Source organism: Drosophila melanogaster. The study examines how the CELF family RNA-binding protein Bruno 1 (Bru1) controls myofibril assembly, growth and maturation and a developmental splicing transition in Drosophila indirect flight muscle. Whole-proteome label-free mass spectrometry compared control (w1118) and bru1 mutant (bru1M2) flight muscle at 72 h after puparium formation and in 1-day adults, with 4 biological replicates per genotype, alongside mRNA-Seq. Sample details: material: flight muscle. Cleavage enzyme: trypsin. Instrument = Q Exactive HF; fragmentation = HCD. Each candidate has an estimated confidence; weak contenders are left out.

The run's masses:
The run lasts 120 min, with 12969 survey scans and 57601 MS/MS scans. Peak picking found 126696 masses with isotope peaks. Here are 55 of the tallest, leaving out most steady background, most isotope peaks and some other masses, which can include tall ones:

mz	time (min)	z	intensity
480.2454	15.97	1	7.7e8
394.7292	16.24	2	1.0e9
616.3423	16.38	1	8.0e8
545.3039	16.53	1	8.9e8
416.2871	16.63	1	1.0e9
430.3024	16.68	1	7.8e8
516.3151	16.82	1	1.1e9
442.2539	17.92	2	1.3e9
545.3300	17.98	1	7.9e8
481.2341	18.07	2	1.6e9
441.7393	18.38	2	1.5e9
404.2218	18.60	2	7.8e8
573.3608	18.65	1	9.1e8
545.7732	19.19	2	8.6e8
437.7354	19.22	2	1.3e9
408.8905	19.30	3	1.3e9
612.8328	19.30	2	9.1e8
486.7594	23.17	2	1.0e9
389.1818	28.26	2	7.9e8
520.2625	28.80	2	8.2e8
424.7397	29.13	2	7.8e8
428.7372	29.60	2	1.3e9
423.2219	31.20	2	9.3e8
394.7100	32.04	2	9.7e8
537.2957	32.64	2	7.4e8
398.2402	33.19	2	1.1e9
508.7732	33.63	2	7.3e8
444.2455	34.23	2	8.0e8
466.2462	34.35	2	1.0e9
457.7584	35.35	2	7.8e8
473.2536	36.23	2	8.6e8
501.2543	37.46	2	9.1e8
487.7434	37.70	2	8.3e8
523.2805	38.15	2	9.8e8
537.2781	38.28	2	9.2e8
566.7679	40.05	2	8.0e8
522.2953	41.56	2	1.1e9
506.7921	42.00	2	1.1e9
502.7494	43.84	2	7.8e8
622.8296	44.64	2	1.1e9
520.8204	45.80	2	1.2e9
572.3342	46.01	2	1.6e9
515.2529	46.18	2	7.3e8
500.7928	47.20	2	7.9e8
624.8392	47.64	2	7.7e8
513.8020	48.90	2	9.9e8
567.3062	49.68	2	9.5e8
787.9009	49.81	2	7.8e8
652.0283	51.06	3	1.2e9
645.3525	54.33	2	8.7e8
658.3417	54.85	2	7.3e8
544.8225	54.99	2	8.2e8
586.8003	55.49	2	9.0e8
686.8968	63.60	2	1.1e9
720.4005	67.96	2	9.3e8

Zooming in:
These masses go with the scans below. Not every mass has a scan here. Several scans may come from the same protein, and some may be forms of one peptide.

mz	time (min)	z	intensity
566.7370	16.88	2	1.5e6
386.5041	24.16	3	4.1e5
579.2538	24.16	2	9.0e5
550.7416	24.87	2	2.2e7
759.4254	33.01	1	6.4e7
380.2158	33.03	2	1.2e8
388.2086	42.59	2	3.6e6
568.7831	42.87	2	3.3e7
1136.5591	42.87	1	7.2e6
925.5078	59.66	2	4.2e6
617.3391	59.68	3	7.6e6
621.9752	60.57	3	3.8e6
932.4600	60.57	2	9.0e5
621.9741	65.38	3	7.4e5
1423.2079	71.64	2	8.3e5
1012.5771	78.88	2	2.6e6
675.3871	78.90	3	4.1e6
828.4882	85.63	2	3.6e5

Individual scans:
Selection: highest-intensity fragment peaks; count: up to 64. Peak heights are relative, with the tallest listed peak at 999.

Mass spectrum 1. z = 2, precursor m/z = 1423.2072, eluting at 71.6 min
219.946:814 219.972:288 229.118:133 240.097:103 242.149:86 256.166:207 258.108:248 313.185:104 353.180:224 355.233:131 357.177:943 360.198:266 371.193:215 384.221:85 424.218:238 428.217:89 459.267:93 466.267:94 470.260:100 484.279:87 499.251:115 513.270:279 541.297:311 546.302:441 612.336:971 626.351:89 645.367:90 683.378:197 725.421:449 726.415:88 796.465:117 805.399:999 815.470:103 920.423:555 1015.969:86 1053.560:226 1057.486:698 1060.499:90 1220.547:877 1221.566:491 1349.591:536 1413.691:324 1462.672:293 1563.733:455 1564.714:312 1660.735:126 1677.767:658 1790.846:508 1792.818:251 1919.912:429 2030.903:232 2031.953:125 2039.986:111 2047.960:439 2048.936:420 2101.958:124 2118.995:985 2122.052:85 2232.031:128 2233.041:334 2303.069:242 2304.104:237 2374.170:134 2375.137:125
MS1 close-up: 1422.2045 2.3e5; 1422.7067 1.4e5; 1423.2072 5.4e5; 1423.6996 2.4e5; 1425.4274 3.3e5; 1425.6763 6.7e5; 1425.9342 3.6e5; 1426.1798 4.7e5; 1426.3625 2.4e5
Hits:
#1 VEQIAAIAQELNTLEYHDC(+57.02)VSVNAR via the M+2 peak (99%)
Protein: Alpha-actinin, sarcomeric (Actn, P18091)
Assigned peaks:
229.12  b2
240.10  internal EQ-H2O
242.15  internal QI
256.17  internal IAA
258.11  internal EQ
313.19  internal QIA
353.18  internal EQI-H2O
357.18  b3
360.20  y3
371.19  internal EQI
459.27  y4
470.26  b4
541.30  b5
546.30  y5
612.34  b6
645.37  y6
725.42  b7
796.47  b8
805.40  y7
920.42  y8
1015.97  y17-NH3(2+)
1053.56  b10
1057.49  y9
1220.55  y10
1349.59  y11
1413.69  p-NH3(2+)
1462.67  y12
1563.73  y13
1660.74  y14-NH3
1677.77  y14
1790.85  y15
1919.91  y16
2030.90  y17-NH3
2047.96  y17
2101.96  y18-NH3
2119.00  y18
2374.17  y21

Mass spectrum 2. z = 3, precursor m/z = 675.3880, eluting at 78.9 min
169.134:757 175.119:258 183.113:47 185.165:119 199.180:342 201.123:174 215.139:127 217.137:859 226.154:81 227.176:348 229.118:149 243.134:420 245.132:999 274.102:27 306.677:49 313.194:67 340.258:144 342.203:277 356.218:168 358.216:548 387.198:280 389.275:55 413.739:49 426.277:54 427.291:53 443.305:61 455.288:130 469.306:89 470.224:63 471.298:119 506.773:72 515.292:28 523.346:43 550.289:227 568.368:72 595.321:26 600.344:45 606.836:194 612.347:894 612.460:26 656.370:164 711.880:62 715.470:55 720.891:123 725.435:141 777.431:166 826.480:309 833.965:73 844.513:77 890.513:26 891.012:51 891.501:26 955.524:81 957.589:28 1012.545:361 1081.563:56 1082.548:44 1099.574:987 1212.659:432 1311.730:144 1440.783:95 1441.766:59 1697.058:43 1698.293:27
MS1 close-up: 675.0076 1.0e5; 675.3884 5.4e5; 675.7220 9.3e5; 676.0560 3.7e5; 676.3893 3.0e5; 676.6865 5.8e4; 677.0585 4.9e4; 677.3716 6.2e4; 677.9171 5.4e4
Hits:
#1 LMLLLEVISGETLPKPDR (99%)
Protein: Alpha-actinin, sarcomeric (Actn, P18091)
Assigned peaks:
175.12  y1
183.11  internal IS-H2O
199.18  internal LL-CO
201.12  internal IS
215.14  internal TL
217.14  a2
226.15  internal PK
227.18  internal LL
229.12  internal EV
243.13  internal LE
245.13  b2
274.10  internal SGE
306.68  y5(2+)
340.26  internal LLL
342.20  internal LEV
356.22  internal LLE
358.22  b3
387.20  y3
413.74  y7(2+)
443.31  a4
455.29  internal LLEV
469.31  internal LLLE
471.30  b4
506.77  y9(2+)
515.29  y4
550.29  y10(2+)
595.32  y5-NH3
606.84  y11(2+)
612.35  y5
656.37  y12(2+)
711.88  y13-H2O(2+)
720.89  y13(2+)
725.44  y6
777.43  y14(2+)
826.48  y7
833.97  y15(2+)
890.51  y16(2+)
891.01  y16(2+) 13C
955.52  y8
1012.55  y9
1081.56  y10-H2O
1082.55  y10-NH3
1099.57  y10
1212.66  y11
1311.73  y12
1440.78  y13

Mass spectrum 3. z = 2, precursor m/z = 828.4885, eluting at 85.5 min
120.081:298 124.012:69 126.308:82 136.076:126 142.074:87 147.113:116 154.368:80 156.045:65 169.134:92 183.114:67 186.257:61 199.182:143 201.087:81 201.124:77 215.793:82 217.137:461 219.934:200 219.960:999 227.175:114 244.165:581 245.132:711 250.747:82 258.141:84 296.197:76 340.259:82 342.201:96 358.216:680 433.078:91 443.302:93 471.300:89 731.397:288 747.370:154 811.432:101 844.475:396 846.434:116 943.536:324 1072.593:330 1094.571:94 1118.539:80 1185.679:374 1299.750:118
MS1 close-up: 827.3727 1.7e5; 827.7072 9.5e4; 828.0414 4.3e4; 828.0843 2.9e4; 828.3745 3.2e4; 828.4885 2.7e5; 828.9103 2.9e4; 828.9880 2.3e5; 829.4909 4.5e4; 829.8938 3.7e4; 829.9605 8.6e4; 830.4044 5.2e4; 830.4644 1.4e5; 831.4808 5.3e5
Compared with scan 2, the neutral mass is about 368.18 Da lighter. The peaks in common include that scan's b2, b3 and b4. Moved by the same mass: that scan's y4 to 147.11 (y1 here), y5 to 244.17 (y2 here), y10 to 731.40 (y7 here), y11 to 844.48 (y8 here), y12 to 943.54 (y9 here).
Hits:
#1 LMLLLEVISGETLPK (99%)
Protein: Alpha-actinin, sarcomeric (Actn, P18091)
Assigned peaks:
147.11  y1
183.11  internal IS-H2O
199.18  internal LL-CO
201.12  internal IS
217.14  a2
227.18  internal LL
244.17  y2
245.13  b2
340.26  internal LLL
342.20  internal LEV
358.22  b3
443.30  a4
471.30  b4
731.40  y7
844.48  y8
943.54  y9
1072.59  y10
1185.68  y11

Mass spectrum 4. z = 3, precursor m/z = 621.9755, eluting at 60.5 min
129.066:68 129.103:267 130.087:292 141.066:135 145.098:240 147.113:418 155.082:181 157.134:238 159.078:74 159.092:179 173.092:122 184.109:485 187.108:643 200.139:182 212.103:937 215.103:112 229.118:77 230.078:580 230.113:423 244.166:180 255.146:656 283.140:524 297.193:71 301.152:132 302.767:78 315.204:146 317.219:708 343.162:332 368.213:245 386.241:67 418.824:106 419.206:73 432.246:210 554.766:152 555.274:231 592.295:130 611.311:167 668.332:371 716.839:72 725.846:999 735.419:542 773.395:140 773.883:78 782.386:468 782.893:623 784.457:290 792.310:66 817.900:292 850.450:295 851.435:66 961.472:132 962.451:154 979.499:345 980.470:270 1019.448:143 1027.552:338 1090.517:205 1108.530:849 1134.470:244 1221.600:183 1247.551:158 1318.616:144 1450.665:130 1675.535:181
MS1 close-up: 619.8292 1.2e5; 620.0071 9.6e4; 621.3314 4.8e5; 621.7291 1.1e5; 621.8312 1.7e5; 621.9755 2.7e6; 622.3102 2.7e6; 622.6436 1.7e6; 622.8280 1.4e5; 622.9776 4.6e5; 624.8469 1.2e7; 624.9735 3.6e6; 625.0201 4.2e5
Hits:
#1 AGTAIDNIEEDFRN(+0.98)GLK (98%)
Protein: Alpha-actinin, sarcomeric (Actn, P18091)
Assigned peaks:
129.07  b2
129.10  y1-H2O
130.09  y1-NH3
141.07  internal GT-H2O
145.10  internal TA-CO
147.11  y1
155.08  internal TA-H2O
159.08  internal GT
173.09  internal TA
212.10  b3-H2O
229.12  internal ID
230.08  internal DN
230.11  b3
283.14  b4-H2O
301.15  b4
317.22  y3
343.16  internal IDN
368.21  y6(2+)
419.21  internal DFR
432.25  y4
554.77  y9(2+)
611.31  y10(2+)
668.33  y11(2+)
716.84  b13(2+)
725.85  y12(2+)
735.42  y6
773.40  y13-H2O(2+)
773.88  y13-NH3(2+)
782.39  y13(2+)
782.89  y13(2+) 13C
817.90  y14(2+)
850.45  y7
961.47  y8-H2O
962.45  y8-NH3
979.50  y8
1090.52  y9-H2O
1108.53  y9
1221.60  y10
1318.62  y11-NH3
1450.67  y12

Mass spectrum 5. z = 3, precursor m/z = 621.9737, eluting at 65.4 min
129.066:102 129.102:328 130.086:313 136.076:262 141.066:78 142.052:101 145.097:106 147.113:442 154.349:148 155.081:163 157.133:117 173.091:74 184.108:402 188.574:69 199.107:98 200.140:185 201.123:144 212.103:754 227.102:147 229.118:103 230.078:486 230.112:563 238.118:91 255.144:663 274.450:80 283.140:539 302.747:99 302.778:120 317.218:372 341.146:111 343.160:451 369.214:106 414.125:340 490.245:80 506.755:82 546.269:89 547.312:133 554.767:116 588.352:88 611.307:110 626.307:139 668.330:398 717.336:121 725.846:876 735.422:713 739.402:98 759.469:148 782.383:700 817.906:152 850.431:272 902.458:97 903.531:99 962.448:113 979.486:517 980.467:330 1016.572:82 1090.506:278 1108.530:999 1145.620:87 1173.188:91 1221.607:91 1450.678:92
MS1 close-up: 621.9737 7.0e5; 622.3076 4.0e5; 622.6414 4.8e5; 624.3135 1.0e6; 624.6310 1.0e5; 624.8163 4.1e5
The same precursor as scan 4, but 5 min later. The peaks in common include scan 4's y9(2+), y10, y10(2+), y11(2+), y12, y12(2+), y13(2+) and y14(2+).
Hits:
#1 AGTAIDNIEEDFRN(+0.98)GLK (90%)
Protein: Alpha-actinin, sarcomeric (Actn, P18091)
Assigned peaks:
129.07  b2
129.10  y1-H2O
130.09  y1-NH3
145.10  internal TA-CO
147.11  y1
155.08  internal TA-H2O
173.09  internal TA
201.12  internal ID-CO
212.10  b3-H2O
229.12  internal ID
230.08  internal DN
230.11  b3
283.14  b4-H2O
317.22  y3
343.16  internal IDN
490.25  y8(2+)
554.77  y9(2+)
588.35  y5
611.31  y10(2+)
668.33  y11(2+)
717.34  y12-NH3(2+)
725.85  y12(2+)
735.42  y6
782.38  y13(2+)
817.91  y14(2+)
850.43  y7
962.45  y8-NH3
979.49  y8
1090.51  y9-H2O
1108.53  y9
1221.61  y10
1450.68  y12

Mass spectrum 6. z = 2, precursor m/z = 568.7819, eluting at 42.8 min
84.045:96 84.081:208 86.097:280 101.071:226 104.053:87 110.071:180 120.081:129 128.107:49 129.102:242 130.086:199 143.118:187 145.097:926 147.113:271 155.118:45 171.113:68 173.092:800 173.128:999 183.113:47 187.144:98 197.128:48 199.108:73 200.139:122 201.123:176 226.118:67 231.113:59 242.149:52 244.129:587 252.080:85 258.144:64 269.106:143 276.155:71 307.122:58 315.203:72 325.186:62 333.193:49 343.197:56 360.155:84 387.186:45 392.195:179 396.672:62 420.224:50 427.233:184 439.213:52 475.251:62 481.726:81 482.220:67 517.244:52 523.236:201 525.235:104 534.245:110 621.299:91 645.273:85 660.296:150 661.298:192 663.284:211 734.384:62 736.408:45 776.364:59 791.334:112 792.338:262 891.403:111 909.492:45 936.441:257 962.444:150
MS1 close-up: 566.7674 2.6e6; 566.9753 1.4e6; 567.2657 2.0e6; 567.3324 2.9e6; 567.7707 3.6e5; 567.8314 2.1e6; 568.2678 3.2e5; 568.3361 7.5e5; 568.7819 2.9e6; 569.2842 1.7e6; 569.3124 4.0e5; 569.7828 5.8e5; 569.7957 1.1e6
Hits:
#1 TVSDISNSWK (99%)
Protein: Alpha-actinin, sarcomeric (Actn, P18091)
Assigned peaks:
84.08  immonium K-NH3
86.10  immonium L/I
129.10  y1-H2O
130.09  y1-NH3
147.11  y1
173.13  a2
183.11  b2-H2O
201.12  b2
333.19  y2
420.22  y3
517.24  y4-NH3
621.30  y5
734.38  y6
936.44  y8

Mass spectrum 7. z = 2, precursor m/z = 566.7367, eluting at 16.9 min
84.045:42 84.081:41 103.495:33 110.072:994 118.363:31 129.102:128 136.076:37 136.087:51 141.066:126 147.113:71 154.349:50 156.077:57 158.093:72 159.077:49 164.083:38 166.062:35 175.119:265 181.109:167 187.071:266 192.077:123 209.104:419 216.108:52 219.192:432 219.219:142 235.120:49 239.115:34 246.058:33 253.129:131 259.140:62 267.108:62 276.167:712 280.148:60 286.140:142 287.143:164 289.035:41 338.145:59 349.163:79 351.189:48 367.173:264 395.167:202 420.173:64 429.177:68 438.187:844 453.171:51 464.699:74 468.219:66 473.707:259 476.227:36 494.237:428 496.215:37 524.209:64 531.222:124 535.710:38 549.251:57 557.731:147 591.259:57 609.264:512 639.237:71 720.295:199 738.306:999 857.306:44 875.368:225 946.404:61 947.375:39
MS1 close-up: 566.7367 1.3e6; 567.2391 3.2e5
Hits:
#1 ADAHEDW(+31.99)TR (90%)
Protein: Alpha-actinin, sarcomeric (Actn, P18091)
Assigned peaks:
84.05  immonium E-H2O
110.07  immonium H
158.09  y1-NH3
159.08  a2
175.12  y1
181.11  internal AH-CO
187.07  b2
209.10  internal AH
239.12  internal HE-CO
259.14  y2-NH3
267.11  internal HE
276.17  y2
338.15  internal AHE
367.17  a4
395.17  b4
429.18  y6-H2O(2+)
438.19  y6(2+)
453.17  internal DAHE
464.70  y7-H2O(2+)
473.71  y7(2+)
476.23  y3-H2O
494.24  y3
496.22  a5
524.21  b5
531.22  y8(2+)
557.73  p-H2O(2+)
591.26  y4-H2O
609.26  y4
639.24  b6
720.30  y5-H2O
738.31  y5
857.31  b7
875.37  y6
946.40  y7

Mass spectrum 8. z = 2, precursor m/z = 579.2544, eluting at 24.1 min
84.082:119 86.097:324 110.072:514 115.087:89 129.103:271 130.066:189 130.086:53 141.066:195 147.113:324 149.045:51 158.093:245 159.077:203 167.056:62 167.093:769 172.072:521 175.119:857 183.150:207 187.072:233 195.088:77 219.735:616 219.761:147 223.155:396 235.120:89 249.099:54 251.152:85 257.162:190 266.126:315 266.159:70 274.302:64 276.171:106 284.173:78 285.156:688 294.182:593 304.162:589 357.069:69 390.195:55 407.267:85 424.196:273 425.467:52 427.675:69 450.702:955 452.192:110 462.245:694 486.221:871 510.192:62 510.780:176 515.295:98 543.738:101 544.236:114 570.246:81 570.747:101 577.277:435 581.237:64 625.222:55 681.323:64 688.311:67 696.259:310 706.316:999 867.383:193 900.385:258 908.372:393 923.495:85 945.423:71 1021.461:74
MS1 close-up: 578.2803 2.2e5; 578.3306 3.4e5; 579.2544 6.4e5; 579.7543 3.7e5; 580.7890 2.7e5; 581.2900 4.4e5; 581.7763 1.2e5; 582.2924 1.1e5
Compared with scan 7, this peptide measures about 25.04 Da heavier. Shared peaks include that scan's b2, y1 and y2. Moved by the same mass, divided by the ion's charge: scan 7's y6 to 900.39, y6(2+) to 450.70, y7(2+) to 486.22, y8(2+) to 543.74.
Hits:
#1 ADAH(+57.02)EDWTR (90%)
Protein: Alpha-actinin, sarcomeric (Actn, P18091)
Assigned peaks:
110.07  immonium H
158.09  y1-NH3
159.08  a2
175.12  y1
187.07  b2
266.13  internal AH(+57.02)
276.17  y2
424.20  a4
450.70  y6(2+)
452.19  b4
462.25  y3
486.22  y7(2+)
510.19  internal DAH(+57.02)E
543.74  y8(2+)
544.24  y8(2+) 13C
570.25  p-H2O(2+)
570.75  p-NH3(2+)
577.28  y4
581.24  b5
688.31  y5-H2O
696.26  b6
706.32  y5
900.39  y6

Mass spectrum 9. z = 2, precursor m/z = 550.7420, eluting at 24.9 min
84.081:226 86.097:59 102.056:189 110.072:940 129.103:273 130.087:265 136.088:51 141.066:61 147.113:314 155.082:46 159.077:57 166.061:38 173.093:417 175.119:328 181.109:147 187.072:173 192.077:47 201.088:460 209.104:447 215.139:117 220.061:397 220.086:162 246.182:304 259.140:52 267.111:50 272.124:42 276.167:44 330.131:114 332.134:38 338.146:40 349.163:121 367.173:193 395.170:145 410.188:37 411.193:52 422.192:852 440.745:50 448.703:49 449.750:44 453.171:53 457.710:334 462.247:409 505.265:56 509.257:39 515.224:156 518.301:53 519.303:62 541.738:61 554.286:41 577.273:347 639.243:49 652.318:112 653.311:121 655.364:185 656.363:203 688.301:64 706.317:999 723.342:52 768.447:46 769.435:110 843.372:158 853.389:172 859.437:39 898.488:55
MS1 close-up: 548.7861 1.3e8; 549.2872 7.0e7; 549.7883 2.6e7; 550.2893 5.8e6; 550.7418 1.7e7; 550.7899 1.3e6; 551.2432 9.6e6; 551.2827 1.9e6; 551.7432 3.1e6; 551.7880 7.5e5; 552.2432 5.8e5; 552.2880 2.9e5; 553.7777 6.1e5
Against scan 8, this peptide measures about 57.02 Da lighter. Recurring here: that scan's b2, y1, y2, y3, y4 and y5. Moved by the same mass, divided by the ion's charge: scan 8's b4 to 395.17, b6 to 639.24, y6 to 843.37, y6(2+) to 422.19, y7(2+) to 457.71.
Hits:
#1 ADAHEDWTR (99%)
Protein: Alpha-actinin, sarcomeric (Actn, P18091)
Assigned peaks:
102.06  immonium E
110.07  immonium H
159.08  a2
175.12  y1
181.11  internal AH-CO
187.07  b2
209.10  internal AH
259.14  y2-NH3
267.11  internal HE
276.17  y2
338.15  internal AHE
367.17  a4
395.17  b4
422.19  y6(2+)
448.70  y7-H2O(2+)
453.17  internal DAHE
457.71  y7(2+)
462.25  y3
515.22  y8(2+)
541.74  p-H2O(2+)
577.27  y4
639.24  b6
688.30  y5-H2O
706.32  y5
843.37  y6

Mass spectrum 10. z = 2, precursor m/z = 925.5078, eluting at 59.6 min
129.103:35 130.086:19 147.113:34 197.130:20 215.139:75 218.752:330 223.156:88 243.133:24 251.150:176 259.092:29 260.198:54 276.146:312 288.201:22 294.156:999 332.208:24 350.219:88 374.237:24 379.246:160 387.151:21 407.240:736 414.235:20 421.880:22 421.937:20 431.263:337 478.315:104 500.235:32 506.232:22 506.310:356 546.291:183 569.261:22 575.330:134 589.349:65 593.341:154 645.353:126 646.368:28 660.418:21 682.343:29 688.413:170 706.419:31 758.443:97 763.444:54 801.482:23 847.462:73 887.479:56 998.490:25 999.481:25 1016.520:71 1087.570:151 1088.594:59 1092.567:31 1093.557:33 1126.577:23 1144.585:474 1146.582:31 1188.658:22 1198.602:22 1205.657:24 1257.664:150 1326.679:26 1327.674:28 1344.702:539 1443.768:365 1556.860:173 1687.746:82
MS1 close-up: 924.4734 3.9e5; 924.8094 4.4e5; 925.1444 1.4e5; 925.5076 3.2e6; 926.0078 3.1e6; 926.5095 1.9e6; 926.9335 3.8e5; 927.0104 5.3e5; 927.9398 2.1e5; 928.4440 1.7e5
Hits:
#1 GVHLVSIGAEEIVDGNLK (99%)
Protein: Alpha-actinin, sarcomeric (Actn, P18091)
Assigned peaks:
129.10  a2
130.09  y1-NH3
147.11  y1
215.14  internal EI-CO
223.16  internal HL-CO
243.13  internal EI
251.15  internal HL
259.09  internal EE
260.20  y2
276.15  b3-H2O
294.16  b3
350.22  internal VHL
374.24  y3
379.25  a4
387.15  internal GAEE
407.24  b4
414.24  y4-NH3
431.26  y4
478.32  a5
506.31  b5
546.29  y5
575.33  b6-H2O
593.34  b6
645.35  y6
688.41  b7-H2O
706.42  b7
758.44  y7
763.44  b8
847.46  y16(2+)
887.48  y8
999.48  y9-NH3
1016.52  y9
1087.57  y10
1092.57  b11
1126.58  y11-H2O
1144.59  y11
1205.66  b12
1257.66  y12
1326.68  y13-H2O
1327.67  y13-NH3
1344.70  y13
1443.77  y14
1556.86  y15

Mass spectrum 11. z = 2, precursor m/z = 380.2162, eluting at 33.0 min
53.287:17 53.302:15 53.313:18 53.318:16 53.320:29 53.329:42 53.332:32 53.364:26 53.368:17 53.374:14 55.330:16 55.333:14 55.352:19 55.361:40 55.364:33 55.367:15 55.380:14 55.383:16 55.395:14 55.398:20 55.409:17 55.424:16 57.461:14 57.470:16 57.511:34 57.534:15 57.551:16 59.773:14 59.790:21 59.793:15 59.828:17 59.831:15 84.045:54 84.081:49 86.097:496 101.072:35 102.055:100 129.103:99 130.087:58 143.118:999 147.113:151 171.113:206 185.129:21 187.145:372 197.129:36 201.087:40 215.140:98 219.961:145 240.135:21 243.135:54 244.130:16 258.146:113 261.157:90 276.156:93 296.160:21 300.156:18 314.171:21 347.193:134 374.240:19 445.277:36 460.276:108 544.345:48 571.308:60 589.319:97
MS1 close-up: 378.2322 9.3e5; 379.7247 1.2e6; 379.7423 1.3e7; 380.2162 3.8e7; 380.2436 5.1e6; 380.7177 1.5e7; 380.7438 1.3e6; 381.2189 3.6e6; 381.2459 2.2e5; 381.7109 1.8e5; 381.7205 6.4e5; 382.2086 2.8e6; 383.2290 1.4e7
Hits:
#1 GLELAEK (99%)
Protein: Alpha-actinin, sarcomeric (Actn, P18091)
Assigned peaks:
84.05  immonium E-H2O
84.08  immonium K-NH3
86.10  immonium L/I
102.06  immonium E
129.10  y1-H2O
130.09  y1-NH3
143.12  a2
147.11  y1
171.11  b2
185.13  internal LA
201.09  internal AE
215.14  internal LE-CO
243.14  internal LE
258.15  y2-H2O
276.16  y2
296.16  internal ELA-H2O
300.16  b3
314.17  internal ELA
347.19  y3
460.28  y4
571.31  y5-H2O
589.32  y5

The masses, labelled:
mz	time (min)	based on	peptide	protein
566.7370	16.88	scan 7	ADAHEDW(+31.99)TR	Actn
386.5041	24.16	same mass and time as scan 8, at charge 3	ADAH(+57.02)EDWTR	Actn
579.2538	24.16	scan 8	ADAH(+57.02)EDWTR	Actn
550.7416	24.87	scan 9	ADAHEDWTR	Actn
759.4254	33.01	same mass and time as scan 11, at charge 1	GLELAEK	Actn
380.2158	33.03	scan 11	GLELAEK	Actn
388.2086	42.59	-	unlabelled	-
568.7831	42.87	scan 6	TVSDISNSWK	Actn
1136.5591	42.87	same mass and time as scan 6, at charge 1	TVSDISNSWK	Actn
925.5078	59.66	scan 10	GVHLVSIGAEEIVDGNLK	Actn
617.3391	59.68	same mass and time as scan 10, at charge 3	GVHLVSIGAEEIVDGNLK	Actn
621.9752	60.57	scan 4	AGTAIDNIEEDFRN(+0.98)GLK	Actn
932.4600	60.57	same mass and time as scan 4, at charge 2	AGTAIDNIEEDFRN(+0.98)GLK	Actn
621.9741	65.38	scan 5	AGTAIDNIEEDFRN(+0.98)GLK	Actn
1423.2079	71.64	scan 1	VEQIAAIAQELNTLEYHDC(+57.02)VSVNAR via the M+2 peak	Actn
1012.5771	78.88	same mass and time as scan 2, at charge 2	LMLLLEVISGETLPKPDR	Actn
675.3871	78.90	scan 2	LMLLLEVISGETLPKPDR	Actn
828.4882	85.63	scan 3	LMLLLEVISGETLPK	Actn

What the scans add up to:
- Scans 1, 2, 3, 4, 5, 6, 7, 8, 9, 10 and 11: 8 peptides of Alpha-actinin, sarcomeric (Actn, P18091). These scans cover residues 51-85, 107-124, 392-408, 435-443 and 483-507 of its 924 residues.